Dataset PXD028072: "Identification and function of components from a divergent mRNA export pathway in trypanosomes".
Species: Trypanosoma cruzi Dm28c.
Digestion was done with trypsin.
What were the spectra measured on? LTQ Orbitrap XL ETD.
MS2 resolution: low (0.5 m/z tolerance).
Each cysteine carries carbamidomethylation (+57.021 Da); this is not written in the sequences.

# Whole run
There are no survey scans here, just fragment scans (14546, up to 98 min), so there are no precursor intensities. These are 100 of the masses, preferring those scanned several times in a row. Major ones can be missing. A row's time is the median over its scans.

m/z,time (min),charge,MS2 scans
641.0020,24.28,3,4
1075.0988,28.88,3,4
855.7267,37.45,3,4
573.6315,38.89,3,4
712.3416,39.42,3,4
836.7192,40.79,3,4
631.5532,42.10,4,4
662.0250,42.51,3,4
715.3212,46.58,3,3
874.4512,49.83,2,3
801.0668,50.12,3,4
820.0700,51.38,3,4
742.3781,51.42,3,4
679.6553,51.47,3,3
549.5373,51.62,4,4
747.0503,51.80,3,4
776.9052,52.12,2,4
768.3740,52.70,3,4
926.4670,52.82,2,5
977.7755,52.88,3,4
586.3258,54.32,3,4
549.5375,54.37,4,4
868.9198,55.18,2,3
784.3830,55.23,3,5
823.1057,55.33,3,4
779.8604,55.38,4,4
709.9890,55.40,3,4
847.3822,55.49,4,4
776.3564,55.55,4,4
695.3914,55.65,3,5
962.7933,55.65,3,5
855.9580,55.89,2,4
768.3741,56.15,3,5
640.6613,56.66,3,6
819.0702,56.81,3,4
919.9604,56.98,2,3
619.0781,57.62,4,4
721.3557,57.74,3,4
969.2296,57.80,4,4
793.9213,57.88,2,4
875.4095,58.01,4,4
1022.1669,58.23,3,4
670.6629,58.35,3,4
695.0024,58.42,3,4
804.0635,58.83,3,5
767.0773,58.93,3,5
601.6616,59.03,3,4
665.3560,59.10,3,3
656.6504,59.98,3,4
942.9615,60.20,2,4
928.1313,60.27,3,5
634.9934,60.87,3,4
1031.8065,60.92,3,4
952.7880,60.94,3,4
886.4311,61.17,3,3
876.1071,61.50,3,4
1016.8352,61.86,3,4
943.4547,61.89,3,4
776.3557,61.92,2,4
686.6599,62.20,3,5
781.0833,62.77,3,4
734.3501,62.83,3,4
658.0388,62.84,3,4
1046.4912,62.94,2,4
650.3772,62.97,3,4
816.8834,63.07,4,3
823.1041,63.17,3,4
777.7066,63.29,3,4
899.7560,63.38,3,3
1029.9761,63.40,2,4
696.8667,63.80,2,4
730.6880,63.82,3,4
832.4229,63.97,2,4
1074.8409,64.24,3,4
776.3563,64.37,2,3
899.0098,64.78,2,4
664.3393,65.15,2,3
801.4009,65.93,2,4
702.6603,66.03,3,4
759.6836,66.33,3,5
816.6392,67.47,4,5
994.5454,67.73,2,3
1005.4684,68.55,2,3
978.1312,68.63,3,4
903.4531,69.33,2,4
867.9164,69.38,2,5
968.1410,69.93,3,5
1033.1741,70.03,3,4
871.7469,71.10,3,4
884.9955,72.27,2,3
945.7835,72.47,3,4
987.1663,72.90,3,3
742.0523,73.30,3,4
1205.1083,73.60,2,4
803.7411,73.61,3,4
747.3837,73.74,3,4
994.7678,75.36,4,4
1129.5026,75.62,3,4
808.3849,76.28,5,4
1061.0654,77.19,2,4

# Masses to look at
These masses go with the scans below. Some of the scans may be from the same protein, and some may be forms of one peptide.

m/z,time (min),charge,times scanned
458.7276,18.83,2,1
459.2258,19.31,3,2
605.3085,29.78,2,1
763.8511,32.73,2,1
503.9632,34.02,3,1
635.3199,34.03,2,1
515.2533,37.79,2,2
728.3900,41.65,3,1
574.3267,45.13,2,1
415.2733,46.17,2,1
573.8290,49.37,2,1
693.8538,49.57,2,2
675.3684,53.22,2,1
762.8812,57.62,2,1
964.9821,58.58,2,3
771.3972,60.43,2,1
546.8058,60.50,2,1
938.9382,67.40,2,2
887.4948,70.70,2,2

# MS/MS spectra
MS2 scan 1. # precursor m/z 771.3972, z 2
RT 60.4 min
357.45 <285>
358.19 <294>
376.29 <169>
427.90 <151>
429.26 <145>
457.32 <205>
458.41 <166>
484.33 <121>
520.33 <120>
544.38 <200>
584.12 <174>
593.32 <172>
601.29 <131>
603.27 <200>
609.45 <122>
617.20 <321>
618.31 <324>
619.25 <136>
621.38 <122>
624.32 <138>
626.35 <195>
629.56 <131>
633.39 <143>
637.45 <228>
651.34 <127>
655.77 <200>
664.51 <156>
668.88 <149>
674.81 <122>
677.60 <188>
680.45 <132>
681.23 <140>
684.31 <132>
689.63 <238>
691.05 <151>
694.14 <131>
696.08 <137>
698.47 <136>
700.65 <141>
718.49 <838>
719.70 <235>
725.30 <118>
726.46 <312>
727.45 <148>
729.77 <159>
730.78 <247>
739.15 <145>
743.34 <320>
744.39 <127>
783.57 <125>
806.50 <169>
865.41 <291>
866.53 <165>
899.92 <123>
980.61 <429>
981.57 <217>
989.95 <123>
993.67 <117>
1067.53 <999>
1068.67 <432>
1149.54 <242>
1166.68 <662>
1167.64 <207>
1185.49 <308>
Fragment ions:
ion	m/z
y(3) +PIK	357.45
y(4) +Y	520.33
y(5) +T	621.38
y(6) +P	718.49
y(7) +F	865.41
y(8) +D	980.61
y(9) +S	1067.53
y(10) +V	1166.68
y(10)++	584.12
y(11)++ +V	633.39
b(3) +EFV	376.29
b(10)	1185.49
b(3)-H2O	358.19
b(4)-H2O	457.32
b(5)-H2O	544.38
b(7)-H2O	806.50
y(7) M+1	866.53
y(8) M+1	981.57
y(9) M+1	1068.67
Best candidate: EFVVSDFPTYPIK (confidence 99%)
Source protein: Heat shock protein (TCDM_05266, V5DFF3)

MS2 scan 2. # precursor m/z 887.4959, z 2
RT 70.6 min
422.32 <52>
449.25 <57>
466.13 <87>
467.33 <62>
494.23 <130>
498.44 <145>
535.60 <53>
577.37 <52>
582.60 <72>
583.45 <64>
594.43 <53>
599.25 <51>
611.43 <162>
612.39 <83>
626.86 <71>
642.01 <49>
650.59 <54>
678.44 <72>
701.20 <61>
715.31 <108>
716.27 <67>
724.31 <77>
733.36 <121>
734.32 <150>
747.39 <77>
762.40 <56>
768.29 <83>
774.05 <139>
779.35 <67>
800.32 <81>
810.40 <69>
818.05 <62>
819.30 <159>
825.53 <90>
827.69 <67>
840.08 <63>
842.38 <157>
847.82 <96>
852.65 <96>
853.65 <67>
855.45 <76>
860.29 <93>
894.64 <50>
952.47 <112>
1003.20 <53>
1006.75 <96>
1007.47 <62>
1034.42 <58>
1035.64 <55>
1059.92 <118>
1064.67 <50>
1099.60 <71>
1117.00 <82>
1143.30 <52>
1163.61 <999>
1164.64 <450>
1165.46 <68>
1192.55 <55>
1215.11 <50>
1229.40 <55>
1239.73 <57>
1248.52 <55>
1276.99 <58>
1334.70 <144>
Fragment ions:
ion	m/z
y(3) +FQK	422.32
y(7)	894.64
y(10) +PGD	1163.61
b(5)	498.44
b(6) +L	611.43
b(12)	1239.73
b(13)-H2O	1334.70
b(6) M+1	612.39
y(10) M+1	1164.64
Best candidate: LDVIGLPGDM(+15.99)VLLFQK (confidence 90%)
Source protein: Heat shock protein (TCDM_05266, V5DFF3)

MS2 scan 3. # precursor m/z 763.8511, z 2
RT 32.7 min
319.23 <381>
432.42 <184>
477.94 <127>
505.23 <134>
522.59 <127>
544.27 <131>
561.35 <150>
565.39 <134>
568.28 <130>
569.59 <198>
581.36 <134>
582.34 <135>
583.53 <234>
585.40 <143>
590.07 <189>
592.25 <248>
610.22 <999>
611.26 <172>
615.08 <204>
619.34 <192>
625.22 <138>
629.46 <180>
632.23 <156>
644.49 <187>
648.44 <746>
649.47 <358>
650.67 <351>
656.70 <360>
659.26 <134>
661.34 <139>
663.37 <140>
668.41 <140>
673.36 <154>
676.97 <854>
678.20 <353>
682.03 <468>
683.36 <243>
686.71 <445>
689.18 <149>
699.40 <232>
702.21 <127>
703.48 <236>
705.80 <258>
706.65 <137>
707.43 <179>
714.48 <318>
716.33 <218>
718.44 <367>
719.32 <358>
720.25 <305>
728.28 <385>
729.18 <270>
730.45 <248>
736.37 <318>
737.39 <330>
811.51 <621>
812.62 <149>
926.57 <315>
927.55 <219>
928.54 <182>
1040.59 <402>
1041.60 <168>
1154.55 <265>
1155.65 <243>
Fragment ions:
ion	m/z
y(3) +ATK	319.23
y(4) +L	432.42
y(5) +E	561.35
y(6) +S	648.44
y(7) +Y	811.51
y(8) +D	926.57
y(9) +N	1040.59
y(10) +N	1154.55
y(13)++ +GSE	714.48
b(7)	716.33
b(7)-NH3	699.40
y(6) M+1	649.47
y(7) M+1	812.62
y(8) M+1	927.55
y(9) M+1	1041.60
y(10) M+1	1155.65
Best candidate: VGSENNDYSELATK (confidence 99%)
Source protein: GOLD domain-containing protein (ECC02_008416, A0A7J6XWU6)

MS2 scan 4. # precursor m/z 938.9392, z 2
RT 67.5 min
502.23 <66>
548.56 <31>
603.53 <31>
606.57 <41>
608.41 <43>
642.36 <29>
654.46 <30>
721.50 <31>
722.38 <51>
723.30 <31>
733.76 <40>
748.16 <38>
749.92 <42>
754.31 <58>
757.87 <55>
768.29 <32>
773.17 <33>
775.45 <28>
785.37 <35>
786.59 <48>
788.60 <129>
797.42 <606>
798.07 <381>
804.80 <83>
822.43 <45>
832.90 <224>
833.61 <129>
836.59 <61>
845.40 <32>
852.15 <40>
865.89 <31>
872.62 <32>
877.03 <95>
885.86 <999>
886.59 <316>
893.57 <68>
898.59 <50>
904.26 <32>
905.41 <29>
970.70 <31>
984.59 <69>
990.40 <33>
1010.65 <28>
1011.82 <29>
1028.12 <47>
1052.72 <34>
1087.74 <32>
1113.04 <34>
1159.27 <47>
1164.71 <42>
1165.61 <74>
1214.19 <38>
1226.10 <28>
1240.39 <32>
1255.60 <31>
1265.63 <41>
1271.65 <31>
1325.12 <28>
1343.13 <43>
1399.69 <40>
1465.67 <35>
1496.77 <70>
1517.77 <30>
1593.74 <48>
Fragment ions: -
Best candidate: not identified

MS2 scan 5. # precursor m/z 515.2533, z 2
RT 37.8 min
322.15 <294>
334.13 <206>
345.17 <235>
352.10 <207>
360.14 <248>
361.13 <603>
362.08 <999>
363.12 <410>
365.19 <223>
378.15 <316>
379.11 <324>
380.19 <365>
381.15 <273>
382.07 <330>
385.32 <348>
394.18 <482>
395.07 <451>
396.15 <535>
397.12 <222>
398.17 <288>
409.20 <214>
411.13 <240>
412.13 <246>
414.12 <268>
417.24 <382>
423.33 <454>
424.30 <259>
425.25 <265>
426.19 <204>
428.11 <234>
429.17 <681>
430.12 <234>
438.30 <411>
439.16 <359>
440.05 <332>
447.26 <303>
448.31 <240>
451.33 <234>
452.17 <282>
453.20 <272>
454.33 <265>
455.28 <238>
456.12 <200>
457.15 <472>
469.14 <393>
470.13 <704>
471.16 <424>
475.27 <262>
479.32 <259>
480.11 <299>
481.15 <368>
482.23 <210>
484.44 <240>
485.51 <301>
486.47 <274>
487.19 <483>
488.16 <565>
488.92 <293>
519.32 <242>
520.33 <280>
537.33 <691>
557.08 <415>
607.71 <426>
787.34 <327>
Fragment ions:
ion	m/z
y(2) +FR	322.15
y(3) +T	423.33
y(4) +N	537.33
y(6) +SY	787.34
b(4)-H2O	475.27
Best candidate: EISYNTFR (confidence 50%)
Source protein: Chaperone DNAJ protein (TCDM_05671, V5AY81), if the peptide is right

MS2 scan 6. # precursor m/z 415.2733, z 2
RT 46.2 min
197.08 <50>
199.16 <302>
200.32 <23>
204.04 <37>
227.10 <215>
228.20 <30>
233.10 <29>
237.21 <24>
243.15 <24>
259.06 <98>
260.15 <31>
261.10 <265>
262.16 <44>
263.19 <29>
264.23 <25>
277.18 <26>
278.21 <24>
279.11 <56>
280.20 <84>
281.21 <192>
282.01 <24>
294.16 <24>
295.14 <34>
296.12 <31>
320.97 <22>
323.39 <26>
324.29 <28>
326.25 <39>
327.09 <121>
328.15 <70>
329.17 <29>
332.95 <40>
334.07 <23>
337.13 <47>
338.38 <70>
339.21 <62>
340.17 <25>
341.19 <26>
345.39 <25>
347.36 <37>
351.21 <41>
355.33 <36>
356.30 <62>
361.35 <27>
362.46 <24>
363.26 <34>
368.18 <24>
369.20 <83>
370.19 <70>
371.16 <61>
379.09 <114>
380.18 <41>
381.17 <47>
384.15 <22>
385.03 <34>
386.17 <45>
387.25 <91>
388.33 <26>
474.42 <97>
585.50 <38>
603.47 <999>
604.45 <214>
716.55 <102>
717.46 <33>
Fragment ions:
ion	m/z
y(3) +TIK	361.35
y(4) +I	474.42
y(5) +E	603.47
y(6) +L	716.55
b(2) +LL	227.10
b(3) +E	356.30
b(3)-H2O	338.38
a(2)	199.16
y(5) M+1	604.45
y(6) M+1	717.46
Best candidate: LLEITIK (confidence 95%)
Source protein: Heat shock protein (TCDM_05266, V5DFF3)

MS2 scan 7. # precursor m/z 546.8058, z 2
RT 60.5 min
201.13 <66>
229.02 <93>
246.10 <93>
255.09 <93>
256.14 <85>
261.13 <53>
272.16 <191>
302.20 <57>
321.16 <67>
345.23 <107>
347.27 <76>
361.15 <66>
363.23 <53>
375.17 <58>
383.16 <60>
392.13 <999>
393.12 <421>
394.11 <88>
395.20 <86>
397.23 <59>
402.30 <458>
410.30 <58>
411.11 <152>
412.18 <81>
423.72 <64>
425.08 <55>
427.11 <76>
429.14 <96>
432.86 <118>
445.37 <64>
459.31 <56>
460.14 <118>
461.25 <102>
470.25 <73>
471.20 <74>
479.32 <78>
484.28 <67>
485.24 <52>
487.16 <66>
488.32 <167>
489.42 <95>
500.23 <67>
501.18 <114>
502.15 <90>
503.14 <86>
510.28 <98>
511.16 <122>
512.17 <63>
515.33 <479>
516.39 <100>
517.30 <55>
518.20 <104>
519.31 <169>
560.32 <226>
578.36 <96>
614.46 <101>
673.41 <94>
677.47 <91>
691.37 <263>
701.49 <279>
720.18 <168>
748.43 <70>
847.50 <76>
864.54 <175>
Fragment ions:
ion	m/z
y(2) +AR	246.10
y(3) +V	345.23
y(4) +G	402.30
y(5) +L	515.33
y(6) +V	614.46
y(7) +S	701.49
y(8) +Y	864.54
y(8)++	432.86
b(3) +DLY	392.13
b(4) +S	479.32
b(5) +V	578.36
b(6) +L	691.37
b(7) +G	748.43
b(5)-H2O	560.32
b(6)-H2O	673.41
a(2)	201.13
y(5) M+1	516.39
Best candidate: DLYSVLGVAR (confidence 99%)
Source protein: Chaperone DNAJ protein (TCDM_05671, V5AY81)

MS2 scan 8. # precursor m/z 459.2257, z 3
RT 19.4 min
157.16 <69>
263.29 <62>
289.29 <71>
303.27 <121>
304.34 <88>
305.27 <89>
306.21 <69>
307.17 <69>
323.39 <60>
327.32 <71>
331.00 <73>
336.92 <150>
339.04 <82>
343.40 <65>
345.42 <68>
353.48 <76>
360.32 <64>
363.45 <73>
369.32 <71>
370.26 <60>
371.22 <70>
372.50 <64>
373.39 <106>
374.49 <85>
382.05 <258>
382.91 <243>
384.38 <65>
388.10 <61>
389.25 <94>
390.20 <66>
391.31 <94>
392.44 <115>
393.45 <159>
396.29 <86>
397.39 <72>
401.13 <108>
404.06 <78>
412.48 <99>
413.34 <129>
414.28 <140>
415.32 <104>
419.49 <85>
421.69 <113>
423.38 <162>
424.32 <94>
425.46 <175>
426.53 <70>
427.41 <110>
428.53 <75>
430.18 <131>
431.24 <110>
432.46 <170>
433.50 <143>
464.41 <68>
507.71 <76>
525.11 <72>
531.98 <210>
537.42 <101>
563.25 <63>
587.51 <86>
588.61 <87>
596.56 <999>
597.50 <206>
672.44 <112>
Fragment ions: -
Best candidate: not identified

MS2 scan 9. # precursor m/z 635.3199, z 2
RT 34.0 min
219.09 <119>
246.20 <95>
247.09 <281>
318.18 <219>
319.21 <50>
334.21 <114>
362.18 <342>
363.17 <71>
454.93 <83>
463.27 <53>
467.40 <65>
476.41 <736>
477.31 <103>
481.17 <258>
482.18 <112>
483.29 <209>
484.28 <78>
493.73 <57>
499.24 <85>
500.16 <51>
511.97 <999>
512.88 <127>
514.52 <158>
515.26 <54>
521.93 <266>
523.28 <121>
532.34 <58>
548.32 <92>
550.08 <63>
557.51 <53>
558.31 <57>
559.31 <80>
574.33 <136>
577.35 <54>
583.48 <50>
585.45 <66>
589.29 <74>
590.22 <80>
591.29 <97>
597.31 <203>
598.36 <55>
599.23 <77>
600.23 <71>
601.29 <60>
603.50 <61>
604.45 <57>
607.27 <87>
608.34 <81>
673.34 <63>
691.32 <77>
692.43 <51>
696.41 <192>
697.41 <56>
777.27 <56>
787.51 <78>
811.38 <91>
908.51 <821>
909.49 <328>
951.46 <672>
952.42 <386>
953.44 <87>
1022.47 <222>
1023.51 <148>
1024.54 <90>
Fragment ions:
ion	m/z
y(4)	483.29
y(5) +N	597.31
y(6) +V	696.41
y(7) +D	811.38
y(8) +P	908.51
y(8)++	454.93
y(9)++ +H	523.28
b(3) +(-17.03)-QLH	362.18
b(5) +PD	574.33
b(6) +V	673.34
b(7) +N	787.51
b(10)++ +PNP	548.32
a(3)	334.21
b(3) M+1	363.17
y(4) M+1	484.28
y(5) M+1	598.36
y(6) M+1	697.41
y(8) M+1	909.49
Best candidate: (-17.03)-QLHPDVNPNPR (confidence 99%)
Source protein: Chaperone DNAJ protein (TCDM_05671, V5AY81)

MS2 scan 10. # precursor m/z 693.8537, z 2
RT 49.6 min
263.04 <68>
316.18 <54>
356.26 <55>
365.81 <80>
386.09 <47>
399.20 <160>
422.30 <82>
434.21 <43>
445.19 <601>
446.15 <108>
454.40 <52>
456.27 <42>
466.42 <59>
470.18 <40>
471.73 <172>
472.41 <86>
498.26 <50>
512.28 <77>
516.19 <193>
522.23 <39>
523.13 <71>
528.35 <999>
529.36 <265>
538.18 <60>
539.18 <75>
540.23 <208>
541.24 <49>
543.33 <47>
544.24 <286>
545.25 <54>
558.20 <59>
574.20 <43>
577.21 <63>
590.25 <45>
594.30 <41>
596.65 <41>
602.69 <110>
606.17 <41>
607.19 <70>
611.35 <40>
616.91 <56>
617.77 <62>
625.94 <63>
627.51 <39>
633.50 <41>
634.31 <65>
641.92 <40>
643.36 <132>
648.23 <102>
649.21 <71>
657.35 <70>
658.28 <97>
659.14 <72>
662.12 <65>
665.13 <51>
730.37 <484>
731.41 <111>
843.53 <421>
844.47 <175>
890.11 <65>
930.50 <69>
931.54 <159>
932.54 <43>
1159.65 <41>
Fragment ions:
ion	m/z
y(4)	528.35
y(5) +D	643.36
y(6) +S	730.37
y(6)++	365.81
y(7) +L	843.53
y(7)++	422.30
y(8)++ +V	471.73
y(10)++ +FD	602.69
b(4)	445.19
b(5) +V	544.24
b(6) +L	657.35
a(5)	516.19
b(4) M+1	446.15
y(4) M+1	529.36
b(5) M+1	545.25
y(6) M+1	731.41
y(7) M+1	844.47
Best candidate: (-17.03)-QAFDVLSDPQKR (confidence 99%)
Source protein: Chaperone DNAJ protein (TCDM_05671, V5AY81)

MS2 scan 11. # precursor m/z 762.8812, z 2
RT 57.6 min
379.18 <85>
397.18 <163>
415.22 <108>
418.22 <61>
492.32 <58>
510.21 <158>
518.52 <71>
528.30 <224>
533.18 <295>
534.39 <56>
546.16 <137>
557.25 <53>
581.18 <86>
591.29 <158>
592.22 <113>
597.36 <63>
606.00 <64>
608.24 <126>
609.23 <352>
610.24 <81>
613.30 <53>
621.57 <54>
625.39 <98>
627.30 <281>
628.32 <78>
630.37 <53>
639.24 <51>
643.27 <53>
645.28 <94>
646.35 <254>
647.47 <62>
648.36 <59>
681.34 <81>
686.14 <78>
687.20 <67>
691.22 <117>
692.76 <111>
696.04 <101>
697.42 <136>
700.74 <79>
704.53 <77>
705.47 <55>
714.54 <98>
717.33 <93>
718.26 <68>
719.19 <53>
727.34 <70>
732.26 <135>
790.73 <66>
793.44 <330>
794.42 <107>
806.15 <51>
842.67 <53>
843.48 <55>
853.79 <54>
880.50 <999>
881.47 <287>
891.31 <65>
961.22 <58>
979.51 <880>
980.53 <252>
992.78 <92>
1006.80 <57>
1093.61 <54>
Fragment ions:
ion	m/z
y(3) +NER	418.22
y(4) +D	533.18
y(5) +L	646.35
y(6) +F	793.44
y(6)++	397.18
y(7) +S	880.50
y(8) +V	979.51
y(10)++ +TI	597.36
b(5)	546.16
b(6) +V	645.28
b(7) +S	732.26
b(4)-H2O	415.22
b(5)-H2O	528.30
b(6)-H2O	627.30
y(5) M+1	647.47
y(6) M+1	794.42
y(7) M+1	881.47
y(8) M+1	980.53
Best candidate: ETTTIVSFLDNER (confidence 99%)
Source protein: Heat shock protein (TCDM_05266, V5DFF3)

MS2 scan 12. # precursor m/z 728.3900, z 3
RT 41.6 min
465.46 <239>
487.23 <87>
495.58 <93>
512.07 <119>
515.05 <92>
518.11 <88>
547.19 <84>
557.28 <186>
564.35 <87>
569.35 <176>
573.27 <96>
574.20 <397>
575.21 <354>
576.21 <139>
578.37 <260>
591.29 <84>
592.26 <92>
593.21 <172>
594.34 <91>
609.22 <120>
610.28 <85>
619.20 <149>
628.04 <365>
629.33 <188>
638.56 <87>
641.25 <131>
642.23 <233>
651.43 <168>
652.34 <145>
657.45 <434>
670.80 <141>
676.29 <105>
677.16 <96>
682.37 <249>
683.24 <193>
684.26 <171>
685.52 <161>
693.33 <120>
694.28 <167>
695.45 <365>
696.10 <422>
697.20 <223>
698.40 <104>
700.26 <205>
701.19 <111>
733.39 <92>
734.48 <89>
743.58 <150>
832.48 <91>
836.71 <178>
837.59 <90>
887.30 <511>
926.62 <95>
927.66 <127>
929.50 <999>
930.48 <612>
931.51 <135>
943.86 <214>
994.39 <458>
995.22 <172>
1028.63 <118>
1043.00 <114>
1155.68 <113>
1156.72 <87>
Fragment ions:
ion	m/z
y(6)	676.29
y(7) +G	733.39
y(8) +V	832.48
y(9) +P	929.50
y(10) +V	1028.63
y(10)++	515.05
y(14)++	743.58
y(16)++ +GE	836.71
y(17)++ +T	887.30
y(18)++ +L	943.86
y(19)++ +T	994.39
y(20)+++ +P	695.45
b(6)	569.35
b(9) +EVE	926.62
b(11) +TK	1155.68
b(11)++	578.37
b(12)++ +V	628.04
y(9) M+1	930.48
Best candidate: VPTLTGEVETKVPVGTQQGDK (confidence 99%)
Source protein: Chaperone DNAJ protein (TCDM_05671, V5AY81)

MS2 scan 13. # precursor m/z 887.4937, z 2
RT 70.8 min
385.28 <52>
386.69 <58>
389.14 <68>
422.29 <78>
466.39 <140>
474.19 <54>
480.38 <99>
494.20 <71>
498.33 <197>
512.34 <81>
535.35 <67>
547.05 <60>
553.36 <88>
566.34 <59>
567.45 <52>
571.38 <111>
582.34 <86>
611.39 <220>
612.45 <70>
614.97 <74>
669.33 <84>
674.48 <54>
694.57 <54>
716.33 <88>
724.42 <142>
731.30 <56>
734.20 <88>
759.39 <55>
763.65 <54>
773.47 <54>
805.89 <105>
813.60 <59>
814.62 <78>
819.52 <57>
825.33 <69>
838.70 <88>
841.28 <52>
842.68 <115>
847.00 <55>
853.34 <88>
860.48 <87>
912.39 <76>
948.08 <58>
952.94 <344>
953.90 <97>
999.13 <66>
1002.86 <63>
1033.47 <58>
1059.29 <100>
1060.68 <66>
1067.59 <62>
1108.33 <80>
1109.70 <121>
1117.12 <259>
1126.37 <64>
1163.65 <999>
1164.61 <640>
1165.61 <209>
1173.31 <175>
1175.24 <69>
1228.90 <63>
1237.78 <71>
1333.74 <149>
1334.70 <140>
The same precursor as scan 2 and at about the same time. The peaks in common include scan 2's b(5), b(6), y(3) and y(10).
Fragment ions:
ion	m/z
y(3) +FQK	422.29
y(4) +L	535.35
y(10)	1163.65
y(10)++	582.34
y(12) +GL	1333.74
y(14)++ +VI	773.47
b(5)	498.33
b(6) +L	611.39
b(5)-H2O	480.38
b(6) M+1	612.45
y(10) M+1	1164.61
Best candidate: LDVIGLPGDM(+15.99)VLLFQK (confidence 80%) or LDVIGLP(+15.99)GDMVLLFQK (confidence 5%)
Source protein: Heat shock protein (TCDM_05266, V5DFF3)

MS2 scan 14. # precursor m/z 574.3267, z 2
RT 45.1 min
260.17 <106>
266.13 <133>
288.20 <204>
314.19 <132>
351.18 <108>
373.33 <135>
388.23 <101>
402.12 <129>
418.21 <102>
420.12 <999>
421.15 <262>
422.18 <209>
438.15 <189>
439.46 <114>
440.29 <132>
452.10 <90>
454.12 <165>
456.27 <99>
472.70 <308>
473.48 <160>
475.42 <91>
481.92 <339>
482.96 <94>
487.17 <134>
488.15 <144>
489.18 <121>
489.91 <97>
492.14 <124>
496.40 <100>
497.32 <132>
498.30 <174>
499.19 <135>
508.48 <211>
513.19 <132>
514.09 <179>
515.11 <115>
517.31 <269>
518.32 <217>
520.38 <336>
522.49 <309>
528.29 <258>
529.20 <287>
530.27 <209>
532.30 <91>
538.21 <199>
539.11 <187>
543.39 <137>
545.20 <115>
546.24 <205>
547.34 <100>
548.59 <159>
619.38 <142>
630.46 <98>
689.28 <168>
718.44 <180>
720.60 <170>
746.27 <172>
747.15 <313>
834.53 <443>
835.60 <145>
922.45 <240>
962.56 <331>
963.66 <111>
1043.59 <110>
Fragment ions:
ion	m/z
y(2) +LK	260.17
y(3) +L	373.33
y(4) +F	520.38
y(5) +V	619.38
y(6) +T	720.60
y(7) +N	834.53
y(8) +Q	962.56
y(8)++	481.92
b(3) +NAQ	314.19
b(5) +NT	529.20
y(7) M+1	835.60
y(8) M+1	963.66
Best candidate: NAQNTVFLLK (confidence 99%)
Source protein: Heat shock protein (TCDM_05266, V5DFF3)

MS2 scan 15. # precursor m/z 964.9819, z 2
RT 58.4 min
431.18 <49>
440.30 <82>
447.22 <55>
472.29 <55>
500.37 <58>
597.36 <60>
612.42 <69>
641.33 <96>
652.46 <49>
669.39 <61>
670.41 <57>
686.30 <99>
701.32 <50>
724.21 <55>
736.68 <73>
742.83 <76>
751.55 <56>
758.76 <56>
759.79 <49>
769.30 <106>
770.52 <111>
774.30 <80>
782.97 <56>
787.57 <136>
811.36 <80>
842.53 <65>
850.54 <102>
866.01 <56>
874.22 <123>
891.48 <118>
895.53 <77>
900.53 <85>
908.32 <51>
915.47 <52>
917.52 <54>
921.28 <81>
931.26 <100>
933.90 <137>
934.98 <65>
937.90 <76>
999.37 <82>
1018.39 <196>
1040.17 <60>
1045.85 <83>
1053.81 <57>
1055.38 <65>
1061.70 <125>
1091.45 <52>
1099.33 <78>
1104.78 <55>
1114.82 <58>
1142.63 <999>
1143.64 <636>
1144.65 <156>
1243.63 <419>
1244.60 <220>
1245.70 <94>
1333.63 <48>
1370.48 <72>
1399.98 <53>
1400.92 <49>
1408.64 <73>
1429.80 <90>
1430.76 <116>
Fragment ions:
ion	m/z
y(5)	447.22
y(11)	1142.63
y(12) +T	1243.63
y(13) +W	1429.80
y(16)++ +GDE	866.01
y(17)++ +V	915.47
b(5)	500.37
b(6) +W	686.30
b(7) +T	787.57
b(7)-H2O	769.30
a(5)	472.29
y(11) M+1	1143.64
y(12) M+1	1244.60
Best candidate: VVGDEWTPENEILTAAGK (confidence 90%)
Source protein: Fatty acyl CoA synthetase 2 (TCDM_06208, V5BCF5)

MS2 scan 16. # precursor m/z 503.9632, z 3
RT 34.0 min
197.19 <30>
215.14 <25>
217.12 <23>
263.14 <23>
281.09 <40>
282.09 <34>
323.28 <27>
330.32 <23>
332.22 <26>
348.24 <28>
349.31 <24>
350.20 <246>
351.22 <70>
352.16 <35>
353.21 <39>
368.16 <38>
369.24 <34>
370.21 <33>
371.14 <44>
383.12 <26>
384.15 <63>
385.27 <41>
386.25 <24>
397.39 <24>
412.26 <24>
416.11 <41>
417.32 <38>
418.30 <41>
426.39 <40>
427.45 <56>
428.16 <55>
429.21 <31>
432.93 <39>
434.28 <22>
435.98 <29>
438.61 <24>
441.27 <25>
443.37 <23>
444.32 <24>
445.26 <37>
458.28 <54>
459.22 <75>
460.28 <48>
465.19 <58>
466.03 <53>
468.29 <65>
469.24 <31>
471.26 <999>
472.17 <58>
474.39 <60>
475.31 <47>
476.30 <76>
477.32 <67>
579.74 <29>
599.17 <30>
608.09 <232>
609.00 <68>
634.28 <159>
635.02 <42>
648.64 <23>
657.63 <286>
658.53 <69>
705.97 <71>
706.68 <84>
Fragment ions:
ion	m/z
y(11)++	608.09
y(12)++ +V	657.63
y(13)+++ +P	471.26
b(2) +VP	197.19
Best candidate: VPVGTQQGDKLVLR (confidence 90%)
Source protein: Chaperone DNAJ protein (TCDM_05671, V5AY81)

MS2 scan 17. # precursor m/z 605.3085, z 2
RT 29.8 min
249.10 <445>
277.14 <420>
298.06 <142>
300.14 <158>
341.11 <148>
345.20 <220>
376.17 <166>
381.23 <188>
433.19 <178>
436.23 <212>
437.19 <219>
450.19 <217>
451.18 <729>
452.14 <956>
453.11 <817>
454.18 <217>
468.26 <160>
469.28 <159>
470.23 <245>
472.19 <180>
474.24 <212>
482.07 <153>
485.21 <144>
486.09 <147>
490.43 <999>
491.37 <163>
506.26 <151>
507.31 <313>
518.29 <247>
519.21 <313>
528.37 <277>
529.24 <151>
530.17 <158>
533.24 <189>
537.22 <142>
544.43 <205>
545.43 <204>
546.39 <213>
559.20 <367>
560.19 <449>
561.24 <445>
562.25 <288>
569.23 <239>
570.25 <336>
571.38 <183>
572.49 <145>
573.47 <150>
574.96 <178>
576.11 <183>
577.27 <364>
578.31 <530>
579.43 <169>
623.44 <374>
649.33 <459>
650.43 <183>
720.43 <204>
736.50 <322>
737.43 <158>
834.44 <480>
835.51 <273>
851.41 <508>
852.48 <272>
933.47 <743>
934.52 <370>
Fragment ions:
ion	m/z
y(4)	436.23
y(5) +A	507.31
y(6) +A	578.31
y(7) +A	649.33
y(8) +A	720.43
y(9) +N	834.44
y(10) +V	933.47
b(2) +LY	277.14
b(3) +V	376.17
b(4) +N	490.43
b(4)-H2O	472.19
a(2)	249.10
a(5)	533.24
b(4) M+1	491.37
y(6) M+1	579.43
y(7) M+1	650.43
y(9) M+1	835.51
y(10) M+1	934.52
Best candidate: LYVNAAAASDSK (confidence 99%)
Source protein: Heat shock protein (TCDM_05266, V5DFF3)

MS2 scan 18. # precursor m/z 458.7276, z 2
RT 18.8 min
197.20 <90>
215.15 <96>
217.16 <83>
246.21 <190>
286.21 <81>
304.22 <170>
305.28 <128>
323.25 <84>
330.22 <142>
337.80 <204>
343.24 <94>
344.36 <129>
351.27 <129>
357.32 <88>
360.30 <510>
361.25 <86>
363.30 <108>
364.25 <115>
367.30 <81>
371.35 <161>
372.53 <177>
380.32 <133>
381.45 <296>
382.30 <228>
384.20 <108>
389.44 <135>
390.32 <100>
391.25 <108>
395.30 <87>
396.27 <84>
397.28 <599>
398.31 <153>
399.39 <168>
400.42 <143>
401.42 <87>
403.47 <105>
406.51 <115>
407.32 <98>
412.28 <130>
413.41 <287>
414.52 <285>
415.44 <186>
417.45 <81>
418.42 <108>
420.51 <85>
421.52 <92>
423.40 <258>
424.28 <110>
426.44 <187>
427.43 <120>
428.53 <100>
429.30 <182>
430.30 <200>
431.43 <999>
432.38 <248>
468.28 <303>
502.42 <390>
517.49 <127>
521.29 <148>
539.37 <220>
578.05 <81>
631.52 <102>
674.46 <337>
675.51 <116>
Fragment ions:
ion	m/z
y(2) +AR	246.21
y(3) +N	360.30
y(4) +A	431.43
y(5) +A	502.42
y(7) +GD	674.46
b(4)-H2O	397.28
b(5)-H2O	468.28
b(6)-H2O	539.37
y(3) M+1	361.25
b(4)-H2O M+1	398.31
y(4) M+1	432.38
y(7) M+1	675.51
Best candidate: EIGDAANAR (confidence 80%)
Source protein: Heat shock protein (TCDM_05266, V5DFF3), if the peptide is right

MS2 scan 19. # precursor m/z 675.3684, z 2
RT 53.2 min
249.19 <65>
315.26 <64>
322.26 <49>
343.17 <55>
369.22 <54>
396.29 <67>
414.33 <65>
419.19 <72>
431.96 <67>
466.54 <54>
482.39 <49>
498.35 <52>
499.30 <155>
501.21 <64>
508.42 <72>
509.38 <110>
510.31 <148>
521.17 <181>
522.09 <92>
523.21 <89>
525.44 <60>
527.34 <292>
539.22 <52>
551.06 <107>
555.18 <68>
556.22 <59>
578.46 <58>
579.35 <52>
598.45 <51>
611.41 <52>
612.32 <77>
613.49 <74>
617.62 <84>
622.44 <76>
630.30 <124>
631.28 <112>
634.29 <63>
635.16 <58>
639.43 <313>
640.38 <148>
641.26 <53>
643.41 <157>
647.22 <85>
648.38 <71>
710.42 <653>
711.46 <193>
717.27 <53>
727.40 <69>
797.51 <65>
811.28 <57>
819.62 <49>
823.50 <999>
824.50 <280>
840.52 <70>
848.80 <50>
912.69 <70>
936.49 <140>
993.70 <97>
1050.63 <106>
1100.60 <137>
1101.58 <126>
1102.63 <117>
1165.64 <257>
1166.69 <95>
Fragment ions:
ion	m/z
y(4)	510.31
y(5) +E	639.43
y(6) +A	710.42
y(7) +L	823.50
y(8) +I	936.49
y(9) +G	993.70
y(10) +G	1050.63
y(11) +D	1165.64
b(5)	414.33
b(6) +I	527.34
b(8) +LA	711.46
b(9) +E	840.52
b(11) +YV	1102.63
b(5)-H2O	396.29
b(6)-H2O	509.38
a(6)	499.30
y(7) M+1	824.50
y(11) M+1	1166.69
Best candidate: IADGGILAEYVTK (confidence 99%)
Source protein: Heat shock protein (TCDM_05266, V5DFF3)

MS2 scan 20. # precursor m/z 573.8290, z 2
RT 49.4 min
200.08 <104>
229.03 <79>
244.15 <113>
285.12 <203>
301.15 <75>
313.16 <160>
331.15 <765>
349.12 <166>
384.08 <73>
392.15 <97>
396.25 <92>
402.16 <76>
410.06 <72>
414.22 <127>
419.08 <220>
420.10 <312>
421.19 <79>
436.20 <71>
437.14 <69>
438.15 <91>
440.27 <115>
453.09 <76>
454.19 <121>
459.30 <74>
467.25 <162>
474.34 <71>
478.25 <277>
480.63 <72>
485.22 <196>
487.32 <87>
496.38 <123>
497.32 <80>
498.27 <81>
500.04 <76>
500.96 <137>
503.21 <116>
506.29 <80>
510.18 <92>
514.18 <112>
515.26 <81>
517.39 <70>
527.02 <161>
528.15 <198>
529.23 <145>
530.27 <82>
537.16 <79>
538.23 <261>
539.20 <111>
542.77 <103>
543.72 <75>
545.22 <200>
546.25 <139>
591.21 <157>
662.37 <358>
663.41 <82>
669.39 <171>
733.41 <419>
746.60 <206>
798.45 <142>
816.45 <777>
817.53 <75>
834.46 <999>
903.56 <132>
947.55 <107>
Fragment ions:
ion	m/z
y(2) +PK	244.15
y(3) +S	331.15
y(4) +F	478.25
y(5) +I	591.21
y(6) +A	662.37
y(7) +A	733.41
y(8) +T	834.46
y(9) +I	947.55
y(9)++	474.34
b(3) +GAA	200.08
b(4) +I	313.16
b(5) +T	414.22
b(6) +A	485.22
b(8) +AI	669.39
b(9) +F	816.45
b(10) +S	903.56
b(5)-H2O	396.25
b(6)-H2O	467.25
b(7)-H2O	538.23
b(9)-H2O	798.45
a(4)	285.12
b(7)-H2O M+1	539.20
y(6) M+1	663.41
Best candidate: GAAITAAIFSPK (confidence 99%)
Source protein: Heat shock protein (TCDM_05266, V5DFF3)

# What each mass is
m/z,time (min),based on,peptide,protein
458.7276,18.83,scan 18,EIGDAANAR (uncertain),"Heat shock protein (V5DFF3), if the peptide is right"
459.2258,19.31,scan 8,unknown,-
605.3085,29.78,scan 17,LYVNAAAASDSK,Heat shock protein (V5DFF3)
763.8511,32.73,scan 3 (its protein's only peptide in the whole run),VGSENNDYSELATK,GOLD domain-containing protein (A0A7J6XWU6) (rests on one peptide)
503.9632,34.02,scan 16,VPVGTQQGDKLVLR,Chaperone DNAJ protein (V5AY81)
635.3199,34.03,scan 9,(-17.03)-QLHPDVNPNPR,Chaperone DNAJ protein (V5AY81)
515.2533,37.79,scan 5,EISYNTFR (uncertain),"Chaperone DNAJ protein (V5AY81), if the peptide is right"
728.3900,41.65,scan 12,VPTLTGEVETKVPVGTQQGDK,Chaperone DNAJ protein (V5AY81)
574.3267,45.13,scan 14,NAQNTVFLLK,Heat shock protein (V5DFF3)
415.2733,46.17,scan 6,LLEITIK,Heat shock protein (V5DFF3)
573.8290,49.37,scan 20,GAAITAAIFSPK,Heat shock protein (V5DFF3)
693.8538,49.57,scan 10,(-17.03)-QAFDVLSDPQKR,Chaperone DNAJ protein (V5AY81)
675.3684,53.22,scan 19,IADGGILAEYVTK,Heat shock protein (V5DFF3)
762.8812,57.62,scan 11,ETTTIVSFLDNER,Heat shock protein (V5DFF3)
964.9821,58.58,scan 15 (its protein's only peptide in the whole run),VVGDEWTPENEILTAAGK,Fatty acyl CoA synthetase 2 (V5BCF5) (rests on one peptide)
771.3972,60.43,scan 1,EFVVSDFPTYPIK,Heat shock protein (V5DFF3)
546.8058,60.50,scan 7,DLYSVLGVAR,Chaperone DNAJ protein (V5AY81)
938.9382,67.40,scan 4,unknown,-
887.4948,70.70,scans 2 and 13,LDVIGLPGDM(+15.99)VLLFQK,Heat shock protein (V5DFF3)

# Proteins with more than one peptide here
- Scans 1, 2, 6, 11, 13, 14, 17, 19 and 20: 8 peptides of Heat shock protein (TCDM_05266, V5DFF3). These scans cover residues 34-46, 59-68, 127-138, 381-392, 397-409, 445-451, 580-595 and 628-640 of its 832 residues. Scan 18 may belong here too.
- Scans 7, 9, 10, 12 and 16: 5 peptides of Chaperone DNAJ protein (TCDM_05671, V5AY81). These scans cover residues 68-77, 94-104, 114-125 and 376-400 of its 465 residues. Scan 5 may belong here too.